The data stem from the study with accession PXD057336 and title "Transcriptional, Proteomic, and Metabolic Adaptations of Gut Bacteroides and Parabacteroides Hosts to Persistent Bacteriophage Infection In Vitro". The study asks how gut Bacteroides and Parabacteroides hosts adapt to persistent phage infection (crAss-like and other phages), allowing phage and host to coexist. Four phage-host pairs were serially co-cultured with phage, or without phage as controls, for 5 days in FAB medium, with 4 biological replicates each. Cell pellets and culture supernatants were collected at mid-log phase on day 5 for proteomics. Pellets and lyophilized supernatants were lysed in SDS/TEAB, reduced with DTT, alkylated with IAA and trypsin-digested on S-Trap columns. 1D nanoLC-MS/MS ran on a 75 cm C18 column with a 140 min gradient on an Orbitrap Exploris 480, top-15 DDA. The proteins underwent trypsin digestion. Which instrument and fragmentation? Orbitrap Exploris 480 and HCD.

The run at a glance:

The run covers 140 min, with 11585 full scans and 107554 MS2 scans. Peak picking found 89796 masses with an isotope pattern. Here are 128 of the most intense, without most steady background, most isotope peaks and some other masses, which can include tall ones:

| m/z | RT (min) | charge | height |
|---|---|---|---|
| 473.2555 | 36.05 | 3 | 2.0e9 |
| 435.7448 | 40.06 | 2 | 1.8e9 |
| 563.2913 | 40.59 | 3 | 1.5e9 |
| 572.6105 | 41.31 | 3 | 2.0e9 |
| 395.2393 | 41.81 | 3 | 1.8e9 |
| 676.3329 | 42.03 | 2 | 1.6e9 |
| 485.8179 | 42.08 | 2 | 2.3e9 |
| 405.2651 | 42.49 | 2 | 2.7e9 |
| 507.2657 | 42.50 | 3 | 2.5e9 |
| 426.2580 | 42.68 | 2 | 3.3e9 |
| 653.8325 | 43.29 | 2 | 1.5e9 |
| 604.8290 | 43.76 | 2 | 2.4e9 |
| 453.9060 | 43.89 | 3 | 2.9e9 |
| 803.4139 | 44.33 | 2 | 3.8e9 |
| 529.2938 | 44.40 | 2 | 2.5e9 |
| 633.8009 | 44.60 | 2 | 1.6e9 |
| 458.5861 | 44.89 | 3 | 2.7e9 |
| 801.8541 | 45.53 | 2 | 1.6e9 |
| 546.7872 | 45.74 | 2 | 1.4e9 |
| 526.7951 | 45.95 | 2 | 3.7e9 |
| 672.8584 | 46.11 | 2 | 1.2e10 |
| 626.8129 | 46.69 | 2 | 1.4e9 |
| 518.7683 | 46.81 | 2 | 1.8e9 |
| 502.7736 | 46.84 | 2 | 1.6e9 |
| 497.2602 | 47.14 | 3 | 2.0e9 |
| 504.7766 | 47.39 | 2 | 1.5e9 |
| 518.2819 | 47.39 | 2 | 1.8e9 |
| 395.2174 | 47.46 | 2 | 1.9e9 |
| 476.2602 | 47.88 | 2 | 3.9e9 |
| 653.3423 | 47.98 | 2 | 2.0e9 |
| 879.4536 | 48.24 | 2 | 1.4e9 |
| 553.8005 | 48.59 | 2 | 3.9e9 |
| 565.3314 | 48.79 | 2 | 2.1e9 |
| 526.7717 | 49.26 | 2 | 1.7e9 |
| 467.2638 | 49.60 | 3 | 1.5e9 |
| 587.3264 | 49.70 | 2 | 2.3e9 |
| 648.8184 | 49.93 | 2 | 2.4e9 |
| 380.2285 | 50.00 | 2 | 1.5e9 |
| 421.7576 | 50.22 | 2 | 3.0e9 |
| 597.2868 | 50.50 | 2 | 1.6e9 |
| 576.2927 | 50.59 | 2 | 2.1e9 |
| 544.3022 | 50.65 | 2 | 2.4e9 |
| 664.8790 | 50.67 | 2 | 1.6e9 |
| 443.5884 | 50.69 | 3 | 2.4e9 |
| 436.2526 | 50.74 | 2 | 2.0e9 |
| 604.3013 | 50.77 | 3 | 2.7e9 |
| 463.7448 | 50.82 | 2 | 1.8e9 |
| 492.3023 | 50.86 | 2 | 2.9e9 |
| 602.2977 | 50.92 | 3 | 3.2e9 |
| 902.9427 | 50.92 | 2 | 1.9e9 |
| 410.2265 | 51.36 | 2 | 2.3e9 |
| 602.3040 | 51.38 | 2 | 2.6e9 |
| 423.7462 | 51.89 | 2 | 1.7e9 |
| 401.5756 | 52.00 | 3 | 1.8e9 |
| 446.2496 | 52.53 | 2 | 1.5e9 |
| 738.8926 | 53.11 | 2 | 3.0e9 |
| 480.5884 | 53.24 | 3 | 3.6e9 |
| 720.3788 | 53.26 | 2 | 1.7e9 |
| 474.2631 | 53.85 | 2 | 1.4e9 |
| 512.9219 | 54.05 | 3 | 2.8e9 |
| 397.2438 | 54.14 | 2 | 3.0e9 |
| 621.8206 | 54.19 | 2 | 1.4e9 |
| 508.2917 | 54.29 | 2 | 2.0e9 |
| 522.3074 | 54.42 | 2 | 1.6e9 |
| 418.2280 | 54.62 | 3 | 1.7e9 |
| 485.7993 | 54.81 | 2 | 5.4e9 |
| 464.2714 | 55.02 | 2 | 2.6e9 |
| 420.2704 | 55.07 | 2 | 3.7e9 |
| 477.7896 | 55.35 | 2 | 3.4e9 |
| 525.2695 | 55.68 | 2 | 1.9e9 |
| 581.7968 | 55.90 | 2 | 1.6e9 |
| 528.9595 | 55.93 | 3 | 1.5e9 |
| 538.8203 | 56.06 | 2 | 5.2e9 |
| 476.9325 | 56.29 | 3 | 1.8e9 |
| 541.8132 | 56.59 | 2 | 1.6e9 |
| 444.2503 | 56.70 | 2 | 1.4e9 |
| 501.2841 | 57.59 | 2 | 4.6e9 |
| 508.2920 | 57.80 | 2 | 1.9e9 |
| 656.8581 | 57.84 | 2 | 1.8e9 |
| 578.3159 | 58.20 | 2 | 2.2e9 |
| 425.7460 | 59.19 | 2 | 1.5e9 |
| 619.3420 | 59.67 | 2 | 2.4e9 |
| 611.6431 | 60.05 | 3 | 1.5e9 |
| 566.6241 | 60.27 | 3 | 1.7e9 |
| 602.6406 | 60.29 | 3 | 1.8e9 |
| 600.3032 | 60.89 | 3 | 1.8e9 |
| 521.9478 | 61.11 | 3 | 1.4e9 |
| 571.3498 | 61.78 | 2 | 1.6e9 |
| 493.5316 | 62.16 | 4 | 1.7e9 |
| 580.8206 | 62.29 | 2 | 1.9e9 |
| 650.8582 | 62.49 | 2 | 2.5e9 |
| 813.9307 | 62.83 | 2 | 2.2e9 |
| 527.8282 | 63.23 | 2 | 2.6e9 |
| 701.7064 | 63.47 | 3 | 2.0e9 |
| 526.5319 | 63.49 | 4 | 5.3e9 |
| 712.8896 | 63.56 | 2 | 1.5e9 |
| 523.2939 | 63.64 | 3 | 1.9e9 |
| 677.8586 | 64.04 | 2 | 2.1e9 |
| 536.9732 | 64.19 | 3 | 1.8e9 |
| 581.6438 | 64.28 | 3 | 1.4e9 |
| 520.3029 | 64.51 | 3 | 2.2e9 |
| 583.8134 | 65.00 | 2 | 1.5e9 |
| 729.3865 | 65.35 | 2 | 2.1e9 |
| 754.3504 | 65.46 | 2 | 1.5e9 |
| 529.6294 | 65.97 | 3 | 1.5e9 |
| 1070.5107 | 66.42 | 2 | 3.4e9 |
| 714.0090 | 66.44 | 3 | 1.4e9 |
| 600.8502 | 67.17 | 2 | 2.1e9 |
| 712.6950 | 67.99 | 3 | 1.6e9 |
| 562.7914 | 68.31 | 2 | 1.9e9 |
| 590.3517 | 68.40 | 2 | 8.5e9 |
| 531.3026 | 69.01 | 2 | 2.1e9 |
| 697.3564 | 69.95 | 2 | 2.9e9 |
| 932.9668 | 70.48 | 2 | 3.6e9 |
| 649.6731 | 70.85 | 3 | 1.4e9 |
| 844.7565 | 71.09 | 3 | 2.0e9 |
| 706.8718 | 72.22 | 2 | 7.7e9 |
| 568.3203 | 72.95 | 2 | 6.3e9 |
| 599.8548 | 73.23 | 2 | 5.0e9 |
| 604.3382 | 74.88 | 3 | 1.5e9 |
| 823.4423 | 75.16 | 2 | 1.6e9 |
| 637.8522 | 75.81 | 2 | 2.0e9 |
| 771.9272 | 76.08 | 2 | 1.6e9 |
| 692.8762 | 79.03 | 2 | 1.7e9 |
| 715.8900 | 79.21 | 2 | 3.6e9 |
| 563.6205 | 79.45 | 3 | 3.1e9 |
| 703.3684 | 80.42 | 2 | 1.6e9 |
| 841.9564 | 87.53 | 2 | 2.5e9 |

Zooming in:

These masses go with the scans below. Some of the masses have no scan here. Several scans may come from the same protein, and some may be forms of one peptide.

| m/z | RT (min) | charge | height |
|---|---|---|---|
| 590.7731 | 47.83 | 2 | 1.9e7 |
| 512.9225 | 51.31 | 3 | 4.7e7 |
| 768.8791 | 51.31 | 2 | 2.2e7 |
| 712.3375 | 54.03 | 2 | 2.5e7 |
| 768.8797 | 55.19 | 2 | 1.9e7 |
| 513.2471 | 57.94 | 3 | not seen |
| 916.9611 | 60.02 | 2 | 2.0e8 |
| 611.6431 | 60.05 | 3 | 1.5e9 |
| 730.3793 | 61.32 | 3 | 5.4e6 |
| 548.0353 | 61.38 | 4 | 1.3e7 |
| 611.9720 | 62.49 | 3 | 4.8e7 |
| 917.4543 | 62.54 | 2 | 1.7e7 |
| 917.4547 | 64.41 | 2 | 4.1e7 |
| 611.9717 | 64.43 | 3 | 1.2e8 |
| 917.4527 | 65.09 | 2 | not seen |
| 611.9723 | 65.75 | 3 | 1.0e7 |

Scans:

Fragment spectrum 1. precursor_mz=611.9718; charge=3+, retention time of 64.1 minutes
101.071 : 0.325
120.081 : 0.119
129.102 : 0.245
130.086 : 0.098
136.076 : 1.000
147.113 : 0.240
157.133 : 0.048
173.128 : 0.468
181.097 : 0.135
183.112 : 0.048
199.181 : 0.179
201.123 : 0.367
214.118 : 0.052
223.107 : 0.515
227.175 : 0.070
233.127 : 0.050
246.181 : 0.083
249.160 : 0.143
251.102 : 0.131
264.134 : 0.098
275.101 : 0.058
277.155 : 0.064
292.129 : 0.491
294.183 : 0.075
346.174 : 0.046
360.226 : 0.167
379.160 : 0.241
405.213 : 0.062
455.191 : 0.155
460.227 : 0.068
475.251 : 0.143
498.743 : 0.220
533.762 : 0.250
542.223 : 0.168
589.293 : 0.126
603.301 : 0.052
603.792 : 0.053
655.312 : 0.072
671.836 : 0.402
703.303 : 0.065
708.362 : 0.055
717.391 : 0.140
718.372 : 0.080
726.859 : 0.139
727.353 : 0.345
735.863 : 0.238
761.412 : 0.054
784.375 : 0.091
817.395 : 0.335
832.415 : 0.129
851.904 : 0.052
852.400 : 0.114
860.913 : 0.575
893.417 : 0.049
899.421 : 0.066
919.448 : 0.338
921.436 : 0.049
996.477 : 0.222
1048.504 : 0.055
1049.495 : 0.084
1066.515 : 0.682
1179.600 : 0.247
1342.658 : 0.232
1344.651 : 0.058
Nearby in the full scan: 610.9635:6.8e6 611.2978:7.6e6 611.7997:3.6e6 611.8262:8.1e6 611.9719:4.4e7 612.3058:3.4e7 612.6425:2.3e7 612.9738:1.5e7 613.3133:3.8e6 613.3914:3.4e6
First choice: ISYQYIFSDKNN(+0.98)NVK (fairly confident); or ISYQYIFSDKNNN(+0.98)VK (doubtful)
Too few site-determining ions to place the modification firmly.
Peak identities, taking the likeliest candidate: Imm-Q at 101.071 | Imm-F at 120.081 | y1-H2O at 129.102 | y1-NH3 at 130.086 | Imm-Y at 136.076 | y1 at 147.113 | a2 at 173.128 | b2-H2O at 183.112 | b2 at 201.123 | internal-NV at 214.118 | internal-SY-CO at 223.107 | y2 at 246.181 | internal-YI-CO at 249.160 | internal-SY at 251.102 | internal-YQ-CO at 264.134 | internal-YI at 277.155 | internal-YQ at 292.129 | b3-H2O at 346.174 | y3 at 360.226 | internal-SYQ at 379.160 | internal-QYI at 405.213 | internal-YQY at 455.191 | y8 2+ at 460.227 | y4 at 475.251 | y9 2+ at 533.762 | internal-SYQY at 542.223 | y5 at 589.293 | b5 at 655.312 | y11 2+ at 671.836 | y6 at 717.391 | y12-H2O 2+ at 726.859 | y12-NH3 2+ at 727.353 | y12 2+ at 735.863 | y13 2+ at 817.395 | y7 at 832.415 | y14-H2O 2+ at 851.904 | y14-NH3 2+ at 852.400 | y14 2+ at 860.913 | y8 at 919.448 | y9-H2O at 1048.504 | y9-NH3 at 1049.495 | y9 at 1066.515 | y10 at 1179.600 | y11 at 1342.658

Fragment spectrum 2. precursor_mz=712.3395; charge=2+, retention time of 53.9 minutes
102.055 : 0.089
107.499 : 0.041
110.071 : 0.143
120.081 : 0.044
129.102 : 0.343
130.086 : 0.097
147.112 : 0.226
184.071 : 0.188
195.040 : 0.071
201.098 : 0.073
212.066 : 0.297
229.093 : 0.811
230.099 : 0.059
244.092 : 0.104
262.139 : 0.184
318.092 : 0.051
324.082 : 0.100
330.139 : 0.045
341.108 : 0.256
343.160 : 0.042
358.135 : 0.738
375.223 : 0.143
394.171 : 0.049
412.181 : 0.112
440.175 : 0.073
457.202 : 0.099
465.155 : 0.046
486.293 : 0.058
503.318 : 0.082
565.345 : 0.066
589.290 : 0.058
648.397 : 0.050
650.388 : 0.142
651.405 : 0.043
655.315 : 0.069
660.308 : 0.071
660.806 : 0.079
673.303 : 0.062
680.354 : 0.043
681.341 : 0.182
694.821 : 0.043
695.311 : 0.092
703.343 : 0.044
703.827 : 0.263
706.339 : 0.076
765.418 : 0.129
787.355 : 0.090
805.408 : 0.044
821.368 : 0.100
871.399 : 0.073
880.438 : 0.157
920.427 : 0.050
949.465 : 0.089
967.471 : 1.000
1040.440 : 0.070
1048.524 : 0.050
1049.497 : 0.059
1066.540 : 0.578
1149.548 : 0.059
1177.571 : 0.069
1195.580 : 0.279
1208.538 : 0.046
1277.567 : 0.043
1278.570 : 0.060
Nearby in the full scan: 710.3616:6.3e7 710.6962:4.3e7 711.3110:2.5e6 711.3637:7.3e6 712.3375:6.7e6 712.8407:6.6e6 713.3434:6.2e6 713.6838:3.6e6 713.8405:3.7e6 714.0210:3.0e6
First choice: NNEVSDDFKLDK (confident)
Peak identities: Imm-E at 102.055 | Imm-F at 120.081 | y1-H2O at 129.102 | y1-NH3 at 130.086 | y1 at 147.112 | a2 at 201.098 | b2-NH3 at 212.066 | b2 at 229.093 | b2 iso1 at 230.099 | internal-NE at 244.092 | y2 at 262.139 | internal-SDD at 318.092 | a3 at 330.139 | b3-NH3 at 341.108 | internal-NEV at 343.160 | b3 at 358.135 | y3 at 375.223 | b4-NH3 at 440.175 | b4 at 457.202 | y4-NH3 at 486.293 | y4 at 503.318 | y10-H2O 2+ at 589.290 | y5 at 650.388 | y11 2+ at 655.315 | p-NH3 2+ at 703.827 | y6 at 765.418 | y7 at 880.438 | y8-H2O at 949.465 | y8 at 967.471 | y9-H2O at 1048.524 | y9 at 1066.540 | y10-H2O at 1177.571 | y10 at 1195.580 | b11 at 1277.567 | b11 iso1 at 1278.570

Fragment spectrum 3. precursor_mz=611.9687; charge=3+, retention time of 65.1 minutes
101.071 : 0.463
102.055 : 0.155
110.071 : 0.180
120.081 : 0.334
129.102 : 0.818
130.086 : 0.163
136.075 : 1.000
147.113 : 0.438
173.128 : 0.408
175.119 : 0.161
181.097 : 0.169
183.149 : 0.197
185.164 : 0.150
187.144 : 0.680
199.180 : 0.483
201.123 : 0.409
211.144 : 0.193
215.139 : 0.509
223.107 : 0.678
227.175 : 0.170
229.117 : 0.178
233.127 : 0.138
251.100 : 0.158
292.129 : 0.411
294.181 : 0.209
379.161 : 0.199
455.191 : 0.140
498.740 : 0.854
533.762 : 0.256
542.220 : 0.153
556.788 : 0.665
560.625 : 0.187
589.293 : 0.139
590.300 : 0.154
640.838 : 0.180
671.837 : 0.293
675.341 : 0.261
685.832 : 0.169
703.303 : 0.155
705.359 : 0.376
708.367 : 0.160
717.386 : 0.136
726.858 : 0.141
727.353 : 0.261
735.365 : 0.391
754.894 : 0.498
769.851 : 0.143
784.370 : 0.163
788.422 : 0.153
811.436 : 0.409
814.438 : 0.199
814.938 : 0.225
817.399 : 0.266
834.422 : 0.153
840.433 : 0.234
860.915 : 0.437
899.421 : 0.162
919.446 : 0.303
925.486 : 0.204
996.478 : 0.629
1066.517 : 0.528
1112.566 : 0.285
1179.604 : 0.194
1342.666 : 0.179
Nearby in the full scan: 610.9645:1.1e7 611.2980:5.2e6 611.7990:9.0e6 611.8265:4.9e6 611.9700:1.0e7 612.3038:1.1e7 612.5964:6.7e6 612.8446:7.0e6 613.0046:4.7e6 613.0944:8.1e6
First choice: ISYQYIFSDKNN(+0.98)NVK (doubtful); or ISYQYIFSDKN(+0.98)NNVK (doubtful); or ISYQYIFSDKNNN(+0.98)VK (doubtful)
Too few site-determining ions to place the modification firmly.
Peak identities, taking the likeliest candidate: Imm-Q at 101.071 | Imm-F at 120.081 | y1-H2O at 129.102 | y1-NH3 at 130.086 | Imm-Y at 136.075 | y1 at 147.113 | a2 at 173.128 | b2 at 201.123 | internal-SYQ at 379.161 | internal-YQY at 455.191 | y9 2+ at 533.762 | y5 at 589.293 | y10 2+ at 590.300 | y11 2+ at 671.837 | y6 at 717.386 | y12-H2O 2+ at 726.858 | y12-NH3 2+ at 727.353 | y13 2+ at 817.399 | y14 2+ at 860.915 | y8 at 919.446 | y9 at 1066.517 | y10 at 1179.604 | y11 at 1342.666

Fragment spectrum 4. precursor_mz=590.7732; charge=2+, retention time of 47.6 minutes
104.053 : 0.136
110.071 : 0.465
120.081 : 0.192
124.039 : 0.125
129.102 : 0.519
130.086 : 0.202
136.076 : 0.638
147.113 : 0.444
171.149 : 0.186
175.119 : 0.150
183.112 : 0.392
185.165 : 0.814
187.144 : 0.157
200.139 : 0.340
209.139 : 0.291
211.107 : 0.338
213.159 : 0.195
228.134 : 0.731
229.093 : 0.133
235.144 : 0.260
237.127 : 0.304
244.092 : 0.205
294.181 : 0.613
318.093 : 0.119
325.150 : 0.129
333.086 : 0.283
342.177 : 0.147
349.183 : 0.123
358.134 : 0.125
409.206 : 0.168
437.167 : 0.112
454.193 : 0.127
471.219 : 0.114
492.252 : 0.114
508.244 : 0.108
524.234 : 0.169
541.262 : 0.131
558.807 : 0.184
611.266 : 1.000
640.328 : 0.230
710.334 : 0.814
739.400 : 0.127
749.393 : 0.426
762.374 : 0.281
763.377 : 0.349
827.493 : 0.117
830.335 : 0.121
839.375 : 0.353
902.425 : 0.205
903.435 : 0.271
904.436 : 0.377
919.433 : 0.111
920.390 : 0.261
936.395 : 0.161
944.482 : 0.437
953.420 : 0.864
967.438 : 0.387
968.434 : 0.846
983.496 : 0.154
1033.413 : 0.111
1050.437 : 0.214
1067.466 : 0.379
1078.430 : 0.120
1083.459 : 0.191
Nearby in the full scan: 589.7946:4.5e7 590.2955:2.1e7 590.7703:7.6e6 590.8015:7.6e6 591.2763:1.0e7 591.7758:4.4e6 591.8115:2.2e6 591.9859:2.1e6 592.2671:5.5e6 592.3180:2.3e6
First choice: LNNEVSDDFK (fairly confident)
Peak identities: Imm-F at 120.081 | y1-H2O at 129.102 | y1-NH3 at 130.086 | y1 at 147.113 | a2 at 200.139 | b2-NH3 at 211.107 | b2 at 228.134 | y2 at 294.181 | internal-SDD at 318.093 | b3-NH3 at 325.150 | b3 at 342.177 | internal-NNE at 358.134 | y3 at 409.206 | b4-NH3 at 454.193 | b4 at 471.219 | y4 at 524.234 | y5 at 611.266 | y6 at 710.334 | y7 at 839.375 | y8-NH3 at 936.395 | y8 at 953.420 | y9-NH3 at 1050.437 | y9 at 1067.466

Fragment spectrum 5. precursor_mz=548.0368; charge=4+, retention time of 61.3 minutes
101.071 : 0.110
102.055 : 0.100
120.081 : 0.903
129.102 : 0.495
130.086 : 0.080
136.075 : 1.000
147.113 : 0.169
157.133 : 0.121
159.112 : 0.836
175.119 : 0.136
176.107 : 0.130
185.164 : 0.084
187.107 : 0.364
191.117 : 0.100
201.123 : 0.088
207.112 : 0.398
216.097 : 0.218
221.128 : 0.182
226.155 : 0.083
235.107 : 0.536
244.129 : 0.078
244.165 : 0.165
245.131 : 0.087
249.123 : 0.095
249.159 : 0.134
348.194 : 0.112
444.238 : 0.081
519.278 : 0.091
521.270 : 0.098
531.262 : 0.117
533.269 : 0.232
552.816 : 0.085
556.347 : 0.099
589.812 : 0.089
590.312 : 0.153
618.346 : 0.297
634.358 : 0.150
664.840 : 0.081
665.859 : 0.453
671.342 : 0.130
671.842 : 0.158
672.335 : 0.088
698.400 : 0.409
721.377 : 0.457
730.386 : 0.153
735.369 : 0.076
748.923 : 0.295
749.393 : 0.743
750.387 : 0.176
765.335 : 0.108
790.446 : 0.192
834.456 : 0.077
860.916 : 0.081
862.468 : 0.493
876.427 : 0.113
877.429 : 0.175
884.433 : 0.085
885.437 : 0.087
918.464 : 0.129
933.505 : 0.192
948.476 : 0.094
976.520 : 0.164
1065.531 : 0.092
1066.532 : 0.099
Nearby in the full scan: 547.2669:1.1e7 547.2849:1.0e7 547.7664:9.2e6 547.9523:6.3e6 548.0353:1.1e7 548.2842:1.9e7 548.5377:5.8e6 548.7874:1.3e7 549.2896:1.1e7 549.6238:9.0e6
First choice: LDKISYQYIFSDKNNNVK (fairly confident)
Peak identities: Imm-Q at 101.071 | Imm-F at 120.081 | y1-H2O at 129.102 | y1-NH3 at 130.086 | Imm-Y at 136.075 | y1 at 147.113 | a2 at 201.123 | internal-IFS at 348.194 | y9 2+ at 533.269 | y10 2+ at 589.812 | y11 2+ at 671.342 | y11 2+ iso1 at 671.842 | y12 2+ at 735.369 | y8 at 918.464 | y9 at 1065.531 | y9 iso1 at 1066.532

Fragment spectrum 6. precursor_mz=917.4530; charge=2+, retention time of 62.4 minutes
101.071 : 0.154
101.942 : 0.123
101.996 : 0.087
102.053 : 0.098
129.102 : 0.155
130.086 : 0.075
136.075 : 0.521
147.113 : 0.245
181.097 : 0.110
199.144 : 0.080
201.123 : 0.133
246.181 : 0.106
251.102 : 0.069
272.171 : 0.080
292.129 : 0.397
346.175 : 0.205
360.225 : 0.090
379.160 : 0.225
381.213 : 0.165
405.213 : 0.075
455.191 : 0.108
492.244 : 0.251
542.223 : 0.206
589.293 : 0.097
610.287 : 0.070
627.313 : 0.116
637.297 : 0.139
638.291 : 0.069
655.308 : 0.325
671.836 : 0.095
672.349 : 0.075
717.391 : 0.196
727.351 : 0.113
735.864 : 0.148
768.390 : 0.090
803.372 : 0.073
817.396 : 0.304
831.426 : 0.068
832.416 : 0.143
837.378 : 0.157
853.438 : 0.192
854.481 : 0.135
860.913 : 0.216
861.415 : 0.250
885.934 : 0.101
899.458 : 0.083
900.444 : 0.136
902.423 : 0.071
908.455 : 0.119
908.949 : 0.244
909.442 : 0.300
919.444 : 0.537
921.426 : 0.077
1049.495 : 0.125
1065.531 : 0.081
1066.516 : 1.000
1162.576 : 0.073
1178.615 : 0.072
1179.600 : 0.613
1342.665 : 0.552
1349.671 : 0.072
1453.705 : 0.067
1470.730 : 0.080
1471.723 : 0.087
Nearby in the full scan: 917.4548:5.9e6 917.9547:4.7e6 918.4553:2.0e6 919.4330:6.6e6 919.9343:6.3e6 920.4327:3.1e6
The same neutral mass as scan 1, at another charge, but 2 min earlier. The peaks in common include scan 1's y8, y9, y10, y11, y11 2+, y12 2+, y13 2+ and y14 2+.
First choice: ISYQYIFSDKNN(+0.98)NVK (tentative); or ISYQYIFSDKN(+0.98)NNVK (tentative)
Too few site-determining ions to place the modification firmly.
Peak identities, taking the likeliest candidate: Imm-Q at 101.071 | y1-H2O at 129.102 | y1-NH3 at 130.086 | Imm-Y at 136.075 | y1 at 147.113 | b2 at 201.123 | y2 at 246.181 | internal-SY at 251.102 | internal-YQ at 292.129 | b3-H2O at 346.175 | y3 at 360.225 | internal-SYQ at 379.160 | internal-QYI at 405.213 | internal-YQY at 455.191 | b4 at 492.244 | internal-SYQY at 542.223 | y5 at 589.293 | a5 at 627.313 | b5-H2O at 637.297 | b5 at 655.308 | y11 2+ at 671.836 | y6 at 717.391 | y12-NH3 2+ at 727.351 | y12 2+ at 735.864 | b6 at 768.390 | y13 2+ at 817.396 | y7 at 832.416 | y14 2+ at 860.913 | y14 2+ iso1 at 861.415 | y8-NH3 at 902.423 | p-H2O 2+ at 908.455 | p-NH3 2+ at 908.949 | y8 at 919.444 | y9-NH3 at 1049.495 | y9 at 1066.516 | y10-NH3 at 1162.576 | y10 at 1179.600 | y11 at 1342.665 | y12-NH3 at 1453.705 | y12 at 1470.730 | y12 iso1 at 1471.723

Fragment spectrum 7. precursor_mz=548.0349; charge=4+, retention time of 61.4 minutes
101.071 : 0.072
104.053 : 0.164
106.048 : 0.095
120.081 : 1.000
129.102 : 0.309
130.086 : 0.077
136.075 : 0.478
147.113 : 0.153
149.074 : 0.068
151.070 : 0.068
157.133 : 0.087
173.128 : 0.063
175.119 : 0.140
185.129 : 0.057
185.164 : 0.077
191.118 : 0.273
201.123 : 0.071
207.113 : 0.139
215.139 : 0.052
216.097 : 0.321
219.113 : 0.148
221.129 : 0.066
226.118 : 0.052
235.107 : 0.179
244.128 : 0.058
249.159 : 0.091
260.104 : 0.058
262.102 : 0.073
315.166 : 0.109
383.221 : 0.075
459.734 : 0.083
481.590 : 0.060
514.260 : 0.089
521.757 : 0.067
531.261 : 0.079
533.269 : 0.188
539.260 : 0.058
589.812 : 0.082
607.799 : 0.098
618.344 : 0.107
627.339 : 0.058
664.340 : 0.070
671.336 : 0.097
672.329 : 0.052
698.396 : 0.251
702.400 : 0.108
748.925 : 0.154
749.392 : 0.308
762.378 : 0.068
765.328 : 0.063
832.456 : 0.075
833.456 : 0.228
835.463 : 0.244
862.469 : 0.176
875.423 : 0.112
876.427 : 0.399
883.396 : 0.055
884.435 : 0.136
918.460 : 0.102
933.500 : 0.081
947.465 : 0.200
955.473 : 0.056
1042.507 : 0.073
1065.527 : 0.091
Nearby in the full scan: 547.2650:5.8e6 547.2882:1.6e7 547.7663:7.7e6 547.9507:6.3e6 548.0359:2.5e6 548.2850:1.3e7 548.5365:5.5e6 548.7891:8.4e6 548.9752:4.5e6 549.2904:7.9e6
The same precursor as scan 5 and at about the same time. Shared peaks include that scan's y1, y8, y9, y9 2+, y10 2+ and y11 2+.
First choice: LDKISYQYIFSDKNNNVK (fairly confident)
Peak identities: Imm-Q at 101.071 | Imm-F at 120.081 | y1-H2O at 129.102 | y1-NH3 at 130.086 | Imm-Y at 136.075 | y1 at 147.113 | a2 at 201.123 | y8 2+ at 459.734 | y9 2+ at 533.269 | y10 2+ at 589.812 | y11 2+ at 671.336 | y8 at 918.460 | y9 at 1065.527
Likely also present: TNVLTASAGEAIMAHR [z=3] - y1 at 175.119 | b2 at 216.097 | b3 at 315.166 | y5 at 627.339 | y8 at 884.435 | y9 at 955.473 | y10 at 1042.507

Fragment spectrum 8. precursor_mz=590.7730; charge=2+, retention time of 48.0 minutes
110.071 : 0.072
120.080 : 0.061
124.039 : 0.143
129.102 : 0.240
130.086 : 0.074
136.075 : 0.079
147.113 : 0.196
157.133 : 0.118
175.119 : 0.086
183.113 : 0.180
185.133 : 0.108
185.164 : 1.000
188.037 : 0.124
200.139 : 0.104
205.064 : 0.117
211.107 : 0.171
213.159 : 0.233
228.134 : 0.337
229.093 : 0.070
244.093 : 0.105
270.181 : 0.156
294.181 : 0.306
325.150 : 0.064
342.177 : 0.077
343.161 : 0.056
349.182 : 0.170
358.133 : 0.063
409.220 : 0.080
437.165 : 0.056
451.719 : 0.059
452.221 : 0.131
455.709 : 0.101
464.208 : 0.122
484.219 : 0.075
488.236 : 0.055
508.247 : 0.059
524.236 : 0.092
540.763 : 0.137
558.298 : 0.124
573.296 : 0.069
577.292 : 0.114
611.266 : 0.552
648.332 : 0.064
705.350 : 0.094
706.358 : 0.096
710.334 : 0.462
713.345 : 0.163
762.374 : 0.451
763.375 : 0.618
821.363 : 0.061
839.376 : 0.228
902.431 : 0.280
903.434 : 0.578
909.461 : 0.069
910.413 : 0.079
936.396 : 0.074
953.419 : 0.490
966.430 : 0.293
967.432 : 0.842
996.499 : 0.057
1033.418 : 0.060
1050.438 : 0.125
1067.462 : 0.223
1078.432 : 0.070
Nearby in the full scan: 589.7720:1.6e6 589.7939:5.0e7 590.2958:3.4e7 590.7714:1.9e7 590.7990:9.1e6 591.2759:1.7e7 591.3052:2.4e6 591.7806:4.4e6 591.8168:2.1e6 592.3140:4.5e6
Same precursor as scan 4 and at about the same time. The peaks in common include scan 4's y1, y2, y4, y5, y6, y7, y8 and y9.
First choice: LNNEVSDDFK (fairly confident)
Peak identities: Imm-F at 120.080 | y1-H2O at 129.102 | y1-NH3 at 130.086 | y1 at 147.113 | a2 at 200.139 | b2-NH3 at 211.107 | b2 at 228.134 | y2 at 294.181 | b3-NH3 at 325.150 | b3 at 342.177 | internal-NEV at 343.161 | internal-NNE at 358.133 | y4 at 524.236 | y5 at 611.266 | y6 at 710.334 | y7-H2O at 821.363 | y7 at 839.376 | y8-NH3 at 936.396 | y8 at 953.419 | y9-NH3 at 1050.438 | y9 at 1067.462
Likely also present: VIGM(+15.99)GGALDSSR [z=2] - y1 at 175.119 | b2 at 213.159 | b3 at 270.181 | y3 at 349.182 | y4 at 464.208 | y5 at 577.292 | y6 at 648.332 | y7 at 705.350 | y8 at 762.374 | y10 at 966.430

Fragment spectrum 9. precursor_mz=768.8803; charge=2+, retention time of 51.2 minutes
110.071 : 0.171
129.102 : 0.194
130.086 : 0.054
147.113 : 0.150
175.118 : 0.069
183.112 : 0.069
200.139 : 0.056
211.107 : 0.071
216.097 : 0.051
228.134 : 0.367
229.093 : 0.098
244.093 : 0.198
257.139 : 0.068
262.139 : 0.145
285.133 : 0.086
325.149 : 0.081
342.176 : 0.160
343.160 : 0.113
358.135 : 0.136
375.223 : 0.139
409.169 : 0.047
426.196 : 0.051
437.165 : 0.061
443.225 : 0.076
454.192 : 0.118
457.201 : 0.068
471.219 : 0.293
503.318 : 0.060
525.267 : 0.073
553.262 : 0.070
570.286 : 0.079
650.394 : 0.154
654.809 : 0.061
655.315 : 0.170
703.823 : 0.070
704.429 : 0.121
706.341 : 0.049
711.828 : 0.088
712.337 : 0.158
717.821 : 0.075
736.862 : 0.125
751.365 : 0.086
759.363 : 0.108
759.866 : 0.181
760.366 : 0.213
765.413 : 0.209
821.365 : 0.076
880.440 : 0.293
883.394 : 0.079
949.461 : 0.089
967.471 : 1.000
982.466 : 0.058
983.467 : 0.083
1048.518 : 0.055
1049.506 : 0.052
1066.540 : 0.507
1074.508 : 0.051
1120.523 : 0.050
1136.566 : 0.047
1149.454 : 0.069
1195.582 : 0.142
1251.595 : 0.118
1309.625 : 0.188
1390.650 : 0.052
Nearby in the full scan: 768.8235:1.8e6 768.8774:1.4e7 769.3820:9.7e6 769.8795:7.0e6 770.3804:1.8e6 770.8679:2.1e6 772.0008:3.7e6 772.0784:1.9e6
Against scan 2, this peptide measures about 113.08 Da heavier. Shared peaks include that scan's y3, y4, y6, y7, y8, y9, y10 and y11 2+. Moved by the same mass: that scan's b2 to 342.176 (b3 here), b3 to 471.219 (b4 here), b4 to 570.286 (b5 here), b11 to 1390.650 (b12 here).
First choice: LNNEVSDDFKLDK (confident)
Peak identities: y1-H2O at 129.102 | y1-NH3 at 130.086 | y1 at 147.113 | a2 at 200.139 | b2-NH3 at 211.107 | internal-NE-CO at 216.097 | b2 at 228.134 | internal-NN at 229.093 | internal-NE at 244.093 | y2 at 262.139 | b3-NH3 at 325.149 | b3 at 342.176 | internal-NEV at 343.160 | internal-NNE at 358.135 | y3 at 375.223 | a4 at 443.225 | b4-NH3 at 454.192 | internal-NNEV at 457.201 | b4 at 471.219 | y4 at 503.318 | b5-NH3 at 553.262 | b5 at 570.286 | y11 2+ at 655.315 | y12-NH3 2+ at 703.823 | y12 2+ at 712.337 | p-NH3 2+ at 760.366 | y6 at 765.413 | y7 at 880.440 | y8-H2O at 949.461 | y8 at 967.471 | y9-NH3 at 1049.506 | y9 at 1066.540 | y10 at 1195.582 | y11 at 1309.625 | b12 at 1390.650

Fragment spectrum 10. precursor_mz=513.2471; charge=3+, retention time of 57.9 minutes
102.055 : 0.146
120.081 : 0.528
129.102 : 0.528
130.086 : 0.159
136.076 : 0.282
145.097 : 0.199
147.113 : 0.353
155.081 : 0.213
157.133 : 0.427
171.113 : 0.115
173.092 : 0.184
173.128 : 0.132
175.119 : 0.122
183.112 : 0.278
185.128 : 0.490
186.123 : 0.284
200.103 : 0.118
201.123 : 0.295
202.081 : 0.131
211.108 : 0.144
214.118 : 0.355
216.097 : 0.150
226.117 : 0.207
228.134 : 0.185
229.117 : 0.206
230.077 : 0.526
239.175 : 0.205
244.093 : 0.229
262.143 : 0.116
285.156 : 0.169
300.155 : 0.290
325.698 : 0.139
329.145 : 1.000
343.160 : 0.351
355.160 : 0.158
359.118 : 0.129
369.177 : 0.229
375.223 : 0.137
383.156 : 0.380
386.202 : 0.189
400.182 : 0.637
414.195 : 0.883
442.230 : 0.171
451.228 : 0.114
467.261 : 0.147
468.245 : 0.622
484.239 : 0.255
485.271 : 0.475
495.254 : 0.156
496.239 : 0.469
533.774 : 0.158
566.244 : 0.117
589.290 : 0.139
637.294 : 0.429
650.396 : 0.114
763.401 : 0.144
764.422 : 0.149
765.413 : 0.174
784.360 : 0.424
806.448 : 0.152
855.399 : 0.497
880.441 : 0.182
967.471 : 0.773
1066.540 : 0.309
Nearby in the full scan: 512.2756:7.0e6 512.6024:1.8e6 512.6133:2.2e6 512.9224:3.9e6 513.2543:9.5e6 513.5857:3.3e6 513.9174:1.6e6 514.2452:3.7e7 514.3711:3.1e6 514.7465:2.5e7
Against scan 9, this peptide measures about 0.97 Da heavier. The peaks in common include scan 9's b2, y1, y2, y3, y6, y7, y8 and y9.
First choice: LNN(+0.98)EVSDDFKLDK (fairly confident); or LN(+0.98)NEVSDDFKLDK (doubtful)
Too few site-determining ions to place the modification firmly.
Peak identities, taking the likeliest candidate: Imm-E at 102.055 | Imm-F at 120.081 | y1-H2O at 129.102 | y1-NH3 at 130.086 | y1 at 147.113 | b2-NH3 at 211.108 | b2 at 228.134 | y2 at 262.143 | y5 2+ at 325.698 | b3 at 343.160 | internal-NN(+0.98)E at 359.118 | y3 at 375.223 | y8 2+ at 484.239 | y9 2+ at 533.774 | y10-H2O 2+ at 589.290 | y6 at 765.413 | y7 at 880.441 | y8 at 967.471 | y9 at 1066.540

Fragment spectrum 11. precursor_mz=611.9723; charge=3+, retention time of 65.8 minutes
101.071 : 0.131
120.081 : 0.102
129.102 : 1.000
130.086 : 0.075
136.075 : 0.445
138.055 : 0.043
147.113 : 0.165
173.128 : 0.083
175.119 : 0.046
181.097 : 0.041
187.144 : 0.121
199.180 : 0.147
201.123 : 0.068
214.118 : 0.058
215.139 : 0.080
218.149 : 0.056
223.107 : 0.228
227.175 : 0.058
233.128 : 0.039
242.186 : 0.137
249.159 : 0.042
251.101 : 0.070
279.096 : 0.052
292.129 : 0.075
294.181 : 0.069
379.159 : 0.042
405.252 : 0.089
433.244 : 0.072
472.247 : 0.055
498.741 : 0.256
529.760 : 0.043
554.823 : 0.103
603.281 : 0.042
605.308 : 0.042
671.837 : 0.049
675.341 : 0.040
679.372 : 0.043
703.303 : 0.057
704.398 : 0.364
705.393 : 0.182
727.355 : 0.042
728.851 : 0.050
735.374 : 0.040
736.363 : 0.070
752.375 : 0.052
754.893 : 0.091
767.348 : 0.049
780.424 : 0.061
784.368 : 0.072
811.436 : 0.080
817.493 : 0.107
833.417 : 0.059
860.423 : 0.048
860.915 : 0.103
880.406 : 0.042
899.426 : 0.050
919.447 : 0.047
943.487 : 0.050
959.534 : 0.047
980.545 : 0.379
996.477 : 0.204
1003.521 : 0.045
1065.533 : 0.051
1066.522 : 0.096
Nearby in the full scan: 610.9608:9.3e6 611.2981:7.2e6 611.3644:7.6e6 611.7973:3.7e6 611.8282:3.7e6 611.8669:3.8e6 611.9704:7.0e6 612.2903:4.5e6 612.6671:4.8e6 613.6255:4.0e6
First choice: ISYQYIFSDKN(+0.98)NNVK (doubtful); or ISYQYIFSDKNN(+0.98)NVK (doubtful); or ISYQYIFSDKNNN(+0.98)VK (doubtful)
Too few site-determining ions to place the modification firmly.
Peak identities, taking the likeliest candidate: Imm-Q at 101.071 | Imm-F at 120.081 | y1-H2O at 129.102 | y1-NH3 at 130.086 | Imm-Y at 136.075 | y1 at 147.113 | a2 at 173.128 | b2 at 201.123 | y11 2+ at 671.837 | y12-NH3 2+ at 727.355 | b12-H2O 2+ at 728.851 | y14 2+ at 860.915 | y8 at 919.447 | y9 at 1066.522

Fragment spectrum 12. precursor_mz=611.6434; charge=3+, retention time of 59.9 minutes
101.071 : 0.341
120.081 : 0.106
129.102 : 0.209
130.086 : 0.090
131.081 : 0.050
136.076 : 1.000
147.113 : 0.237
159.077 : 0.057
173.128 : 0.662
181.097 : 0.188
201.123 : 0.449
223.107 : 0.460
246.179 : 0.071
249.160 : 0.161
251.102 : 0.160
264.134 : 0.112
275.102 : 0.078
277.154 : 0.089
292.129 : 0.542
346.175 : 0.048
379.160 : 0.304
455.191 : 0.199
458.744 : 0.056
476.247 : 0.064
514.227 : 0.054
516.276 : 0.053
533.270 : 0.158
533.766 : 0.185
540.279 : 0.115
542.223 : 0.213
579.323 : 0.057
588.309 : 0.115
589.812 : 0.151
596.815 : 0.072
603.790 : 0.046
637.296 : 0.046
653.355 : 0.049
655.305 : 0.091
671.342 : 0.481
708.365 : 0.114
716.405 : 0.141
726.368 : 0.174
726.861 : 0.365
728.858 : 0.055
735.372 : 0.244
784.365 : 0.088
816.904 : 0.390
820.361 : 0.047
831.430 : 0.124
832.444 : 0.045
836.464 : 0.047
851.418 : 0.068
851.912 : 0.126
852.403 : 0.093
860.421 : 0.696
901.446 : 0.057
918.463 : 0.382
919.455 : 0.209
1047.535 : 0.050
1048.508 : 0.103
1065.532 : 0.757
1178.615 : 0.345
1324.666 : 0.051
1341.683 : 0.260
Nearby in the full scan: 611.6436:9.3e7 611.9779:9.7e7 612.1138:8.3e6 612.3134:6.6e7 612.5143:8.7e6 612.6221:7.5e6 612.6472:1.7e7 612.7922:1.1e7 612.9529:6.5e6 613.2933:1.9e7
Compared with scan 1, the neutral mass is about 0.99 Da lighter. Shared peaks include that scan's b2, b5, y1 and y2. Moved by the same mass: scan 1's y5 to 588.309, y6 to 716.405, y7 to 831.430, y8 to 918.463, y9 to 1065.532.
First choice: ISYQYIFSDKNNNVK (confident)
Peak identities: Imm-Q at 101.071 | Imm-F at 120.081 | y1-H2O at 129.102 | y1-NH3 at 130.086 | Imm-Y at 136.076 | y1 at 147.113 | a2 at 173.128 | b2 at 201.123 | internal-SY-CO at 223.107 | y2 at 246.179 | internal-YI-CO at 249.160 | internal-SY at 251.102 | internal-YQ-CO at 264.134 | internal-YI at 277.154 | internal-YQ at 292.129 | b3-H2O at 346.175 | internal-SYQ at 379.160 | internal-YQY at 455.191 | y9 2+ at 533.270 | internal-SYQY at 542.223 | y5 at 588.309 | y10 2+ at 589.812 | b5-H2O at 637.296 | b5 at 655.305 | y11 2+ at 671.342 | y6 at 716.405 | y12-H2O 2+ at 726.368 | y12-NH3 2+ at 726.861 | y12 2+ at 735.372 | y13 2+ at 816.904 | y7 at 831.430 | y14-H2O 2+ at 851.418 | y14-NH3 2+ at 851.912 | y14 2+ at 860.421 | y8 at 918.463 | y9-NH3 at 1048.508 | y9 at 1065.532 | y10 at 1178.615 | y11 at 1341.683

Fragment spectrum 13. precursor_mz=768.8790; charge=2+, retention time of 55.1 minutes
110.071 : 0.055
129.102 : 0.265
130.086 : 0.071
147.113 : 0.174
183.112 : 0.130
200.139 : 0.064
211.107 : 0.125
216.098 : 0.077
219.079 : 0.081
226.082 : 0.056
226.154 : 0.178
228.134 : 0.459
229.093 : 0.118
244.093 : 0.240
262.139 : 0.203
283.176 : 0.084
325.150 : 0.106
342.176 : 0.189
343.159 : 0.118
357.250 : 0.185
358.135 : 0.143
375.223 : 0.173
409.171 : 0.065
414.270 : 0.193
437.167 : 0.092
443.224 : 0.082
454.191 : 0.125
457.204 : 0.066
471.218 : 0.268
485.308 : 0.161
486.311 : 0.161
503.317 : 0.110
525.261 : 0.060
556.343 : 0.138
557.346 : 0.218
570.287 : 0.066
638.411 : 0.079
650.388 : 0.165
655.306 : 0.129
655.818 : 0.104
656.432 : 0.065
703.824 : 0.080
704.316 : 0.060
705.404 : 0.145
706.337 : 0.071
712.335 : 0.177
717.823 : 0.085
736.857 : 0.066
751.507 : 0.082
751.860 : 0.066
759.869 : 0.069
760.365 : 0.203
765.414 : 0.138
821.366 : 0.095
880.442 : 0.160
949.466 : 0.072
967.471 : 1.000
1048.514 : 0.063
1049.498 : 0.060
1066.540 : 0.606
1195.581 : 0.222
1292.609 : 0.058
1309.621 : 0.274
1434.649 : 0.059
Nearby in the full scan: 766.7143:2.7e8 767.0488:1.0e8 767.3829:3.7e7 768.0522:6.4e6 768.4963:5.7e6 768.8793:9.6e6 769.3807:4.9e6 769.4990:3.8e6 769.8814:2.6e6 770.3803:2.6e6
The same precursor as scan 9, but 4 min later. Shared peaks include that scan's y4, y6, y7, y8, y9, y10, y11 and y12 2+.
First choice: LNNEVSDDFKLDK (confident)
Peak identities: y1-H2O at 129.102 | y1-NH3 at 130.086 | y1 at 147.113 | a2 at 200.139 | b2-NH3 at 211.107 | internal-NE-CO at 216.098 | internal-NE-H2O at 226.082 | b2 at 228.134 | internal-NN at 229.093 | internal-NE at 244.093 | y2 at 262.139 | b3-NH3 at 325.150 | b3 at 342.176 | internal-NEV at 343.159 | internal-NNE at 358.135 | y3 at 375.223 | a4 at 443.224 | b4-NH3 at 454.191 | internal-NNEV at 457.204 | b4 at 471.218 | y4-H2O at 485.308 | y4 at 503.317 | y9-NH3 2+ at 525.261 | b5 at 570.287 | y5 at 650.388 | y12-NH3 2+ at 703.824 | y12 2+ at 712.335 | p-H2O 2+ at 759.869 | p-NH3 2+ at 760.365 | y6 at 765.414 | y7 at 880.442 | y8-H2O at 949.466 | y8 at 967.471 | y9 at 1066.540 | y10 at 1195.581 | y11 at 1309.621

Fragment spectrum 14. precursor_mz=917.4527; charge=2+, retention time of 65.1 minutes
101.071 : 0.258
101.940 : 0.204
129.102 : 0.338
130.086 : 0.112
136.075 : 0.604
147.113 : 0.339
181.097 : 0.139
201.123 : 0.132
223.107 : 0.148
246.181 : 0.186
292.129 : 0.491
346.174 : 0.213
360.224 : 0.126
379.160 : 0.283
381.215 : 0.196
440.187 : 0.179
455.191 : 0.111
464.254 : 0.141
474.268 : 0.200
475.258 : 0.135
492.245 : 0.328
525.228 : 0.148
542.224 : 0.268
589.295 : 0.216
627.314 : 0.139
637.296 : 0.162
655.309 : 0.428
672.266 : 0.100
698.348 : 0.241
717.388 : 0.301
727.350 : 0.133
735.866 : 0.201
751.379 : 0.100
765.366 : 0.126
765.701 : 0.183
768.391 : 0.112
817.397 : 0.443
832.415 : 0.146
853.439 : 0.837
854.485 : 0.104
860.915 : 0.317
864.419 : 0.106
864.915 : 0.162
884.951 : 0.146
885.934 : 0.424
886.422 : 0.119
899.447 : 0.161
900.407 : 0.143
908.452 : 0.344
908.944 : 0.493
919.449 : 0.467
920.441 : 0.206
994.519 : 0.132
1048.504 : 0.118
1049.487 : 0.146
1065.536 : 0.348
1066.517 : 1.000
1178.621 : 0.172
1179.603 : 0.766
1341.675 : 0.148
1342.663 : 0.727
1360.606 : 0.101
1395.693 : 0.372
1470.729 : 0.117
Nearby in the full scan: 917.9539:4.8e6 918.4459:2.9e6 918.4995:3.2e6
Same neutral mass as scan 1, in a different charge state. A modification may sit on another residue here, which would move the fragments between the two sites. Shared peaks include that scan's y7, y8, y9, y10, y11, y12 2+, y13 2+ and y14 2+.
First choice: ISYQYIFSDKN(+0.98)NNVK (leaning); or ISYQYIFSDKNN(+0.98)NVK (doubtful)
Too few site-determining ions to place the modification firmly.
Peak identities, taking the likeliest candidate: Imm-Q at 101.071 | y1-H2O at 129.102 | y1-NH3 at 130.086 | Imm-Y at 136.075 | y1 at 147.113 | b2 at 201.123 | y2 at 246.181 | internal-YQ at 292.129 | b3-H2O at 346.174 | y3 at 360.224 | internal-SYQ at 379.160 | internal-YQY at 455.191 | y4 at 474.268 | b4 at 492.245 | internal-SYQY at 542.224 | y5 at 589.295 | a5 at 627.314 | b5-H2O at 637.296 | b5 at 655.309 | y6 at 717.388 | y12-NH3 2+ at 727.350 | y12 2+ at 735.866 | b6 at 768.391 | y13 2+ at 817.397 | y7 at 832.415 | y14 2+ at 860.915 | p-H2O 2+ at 908.452 | p-NH3 2+ at 908.944 | y8 at 919.449 | y9-H2O at 1048.504 | y9-NH3 at 1049.487 | y9 at 1066.517 | y10 at 1179.603 | y11 at 1342.663 | y12 at 1470.729

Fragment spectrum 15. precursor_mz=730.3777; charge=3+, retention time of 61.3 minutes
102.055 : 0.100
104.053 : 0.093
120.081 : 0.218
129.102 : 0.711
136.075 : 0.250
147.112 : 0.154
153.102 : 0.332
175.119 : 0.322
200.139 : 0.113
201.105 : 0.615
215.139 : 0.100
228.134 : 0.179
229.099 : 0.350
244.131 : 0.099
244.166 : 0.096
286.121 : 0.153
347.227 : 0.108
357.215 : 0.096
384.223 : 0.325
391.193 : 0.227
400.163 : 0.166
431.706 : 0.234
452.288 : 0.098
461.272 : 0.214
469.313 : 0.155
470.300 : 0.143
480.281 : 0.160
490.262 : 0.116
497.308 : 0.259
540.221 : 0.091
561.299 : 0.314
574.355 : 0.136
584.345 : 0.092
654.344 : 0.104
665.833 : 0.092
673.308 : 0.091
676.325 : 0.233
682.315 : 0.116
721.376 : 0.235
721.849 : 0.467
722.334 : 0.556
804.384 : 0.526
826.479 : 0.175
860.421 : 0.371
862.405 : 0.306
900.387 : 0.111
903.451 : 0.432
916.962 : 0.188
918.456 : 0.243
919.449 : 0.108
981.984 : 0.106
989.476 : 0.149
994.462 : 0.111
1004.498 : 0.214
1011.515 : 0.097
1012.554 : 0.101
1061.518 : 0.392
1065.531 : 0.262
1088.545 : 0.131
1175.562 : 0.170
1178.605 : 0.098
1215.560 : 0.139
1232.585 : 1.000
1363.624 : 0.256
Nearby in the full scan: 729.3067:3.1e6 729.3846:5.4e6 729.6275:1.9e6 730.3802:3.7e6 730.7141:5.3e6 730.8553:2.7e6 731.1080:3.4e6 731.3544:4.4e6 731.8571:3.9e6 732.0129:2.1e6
Same neutral mass as scan 7, at another charge and at about the same time. Recurring here: that scan's y1, y8 and y9.
First choice: LDKISYQYIFSDKNNNVK (fairly confident)
Peak identities: Imm-F at 120.081 | y1-H2O at 129.102 | Imm-Y at 136.075 | y1 at 147.112 | b3 at 357.215 | b4-H2O at 452.288 | b4 at 470.300 | y16 3+ at 654.344 | y14 2+ at 860.421 | y15 2+ at 916.962 | y8 at 918.456 | b8 at 1011.515 | y9 at 1065.531 | y10 at 1178.605

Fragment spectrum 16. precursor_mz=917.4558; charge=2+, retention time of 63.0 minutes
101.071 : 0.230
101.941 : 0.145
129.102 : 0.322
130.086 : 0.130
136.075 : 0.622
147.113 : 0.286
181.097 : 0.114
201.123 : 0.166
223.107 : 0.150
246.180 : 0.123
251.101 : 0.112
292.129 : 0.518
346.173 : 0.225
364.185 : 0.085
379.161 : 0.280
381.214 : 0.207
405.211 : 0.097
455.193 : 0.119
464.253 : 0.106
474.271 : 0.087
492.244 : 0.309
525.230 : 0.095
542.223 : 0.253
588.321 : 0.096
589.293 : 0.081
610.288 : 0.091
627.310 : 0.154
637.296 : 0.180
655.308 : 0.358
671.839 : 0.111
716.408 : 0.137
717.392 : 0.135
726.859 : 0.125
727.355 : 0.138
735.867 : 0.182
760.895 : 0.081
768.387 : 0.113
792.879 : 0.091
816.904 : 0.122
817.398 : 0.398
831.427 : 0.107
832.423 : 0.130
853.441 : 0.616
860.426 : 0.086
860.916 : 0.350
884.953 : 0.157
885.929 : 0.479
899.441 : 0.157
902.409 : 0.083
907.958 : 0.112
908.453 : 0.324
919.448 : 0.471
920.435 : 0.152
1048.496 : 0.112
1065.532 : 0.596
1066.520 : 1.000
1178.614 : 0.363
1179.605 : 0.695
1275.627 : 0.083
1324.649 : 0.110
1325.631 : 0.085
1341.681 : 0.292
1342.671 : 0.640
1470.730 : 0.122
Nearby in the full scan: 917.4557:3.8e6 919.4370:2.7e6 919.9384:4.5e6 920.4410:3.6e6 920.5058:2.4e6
The same neutral mass as scan 1, in a different charge state. A modification may sit on another residue here, which would move the fragments between the two sites. Shared peaks include scan 1's y8, y9, y10, y11, y11 2+, y12 2+, y13 2+ and y14 2+.
First choice: ISYQYIFSDKN(+0.98)NNVK (fairly confident)
Peak identities: Imm-Q at 101.071 | y1-H2O at 129.102 | y1-NH3 at 130.086 | Imm-Y at 136.075 | y1 at 147.113 | b2 at 201.123 | internal-SY-CO at 223.107 | y2 at 246.180 | internal-SY at 251.101 | internal-YQ at 292.129 | b3-H2O at 346.173 | b3 at 364.185 | internal-SYQ at 379.161 | internal-YQY at 455.193 | a4 at 464.253 | y4 at 474.271 | b4 at 492.244 | internal-SYQY at 542.223 | y5 at 589.293 | b5-H2O at 637.296 | b5 at 655.308 | y11 2+ at 671.839 | y6 at 717.392 | y12-H2O 2+ at 726.859 | y12-NH3 2+ at 727.355 | y12 2+ at 735.867 | b6 at 768.387 | y13 2+ at 817.398 | y7 at 832.423 | y14 2+ at 860.916 | y8-NH3 at 902.409 | p-H2O 2+ at 908.453 | y8 at 919.448 | y9-H2O at 1048.496 | y9 at 1066.520 | y10 at 1179.605 | y11-H2O at 1324.649 | y11-NH3 at 1325.631 | y11 at 1342.671 | y12 at 1470.730

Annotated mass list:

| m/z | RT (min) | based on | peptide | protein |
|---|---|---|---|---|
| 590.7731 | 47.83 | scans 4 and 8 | LNNEVSDDFK | DUF4988 domain-containing protein (A0A412P9Z9) |
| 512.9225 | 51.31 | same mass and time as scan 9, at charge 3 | LNNEVSDDFKLDK | DUF4988 domain-containing protein (A0A412P9Z9) |
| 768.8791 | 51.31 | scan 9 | LNNEVSDDFKLDK | DUF4988 domain-containing protein (A0A412P9Z9) |
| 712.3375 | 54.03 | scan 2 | NNEVSDDFKLDK | DUF4988 domain-containing protein (A0A412P9Z9) |
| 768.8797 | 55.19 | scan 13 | LNNEVSDDFKLDK | DUF4988 domain-containing protein (A0A412P9Z9) |
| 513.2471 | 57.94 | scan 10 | LNN(+0.98)EVSDDFKLDK (site uncertain) | DUF4988 domain-containing protein (A0A412P9Z9) |
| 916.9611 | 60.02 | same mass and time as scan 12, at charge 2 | ISYQYIFSDKNNNVK | DUF4988 domain-containing protein (A0A412P9Z9) |
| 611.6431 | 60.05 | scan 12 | ISYQYIFSDKNNNVK | DUF4988 domain-containing protein (A0A412P9Z9) |
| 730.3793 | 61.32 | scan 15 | LDKISYQYIFSDKNNNVK | DUF4988 domain-containing protein (A0A412P9Z9) |
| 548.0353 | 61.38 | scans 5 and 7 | LDKISYQYIFSDKNNNVK | DUF4988 domain-containing protein (A0A412P9Z9) |
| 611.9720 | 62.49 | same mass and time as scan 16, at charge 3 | ISYQYIFSDKN(+0.98)NNVK | DUF4988 domain-containing protein (A0A412P9Z9) |
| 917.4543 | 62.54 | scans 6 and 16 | ISYQYIFSDKN(+0.98)NNVK | DUF4988 domain-containing protein (A0A412P9Z9) |
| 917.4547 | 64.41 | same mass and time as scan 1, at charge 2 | ISYQYIFSDKNN(+0.98)NVK (site uncertain) | DUF4988 domain-containing protein (A0A412P9Z9) |
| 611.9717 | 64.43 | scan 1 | ISYQYIFSDKNN(+0.98)NVK (site uncertain) | DUF4988 domain-containing protein (A0A412P9Z9) |
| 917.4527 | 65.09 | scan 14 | ISYQYIFSDKN(+0.98)NNVK (site uncertain) | DUF4988 domain-containing protein (A0A412P9Z9) |
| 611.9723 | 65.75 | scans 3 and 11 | ISYQYIFSDKNN(+0.98)NVK (site uncertain) | DUF4988 domain-containing protein (A0A412P9Z9) |

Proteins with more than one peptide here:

- Scans 1, 2, 3, 4, 5, 6, 7, 8, 9, 10, 12, 13, 14, 15 and 16: 5 peptides of DUF4988 domain-containing protein (DWX27_08200, A0A412P9Z9, Bacteroides intestinalis). These scans cover residues 701-728 of its 963 residues. Scan 11 may belong here too.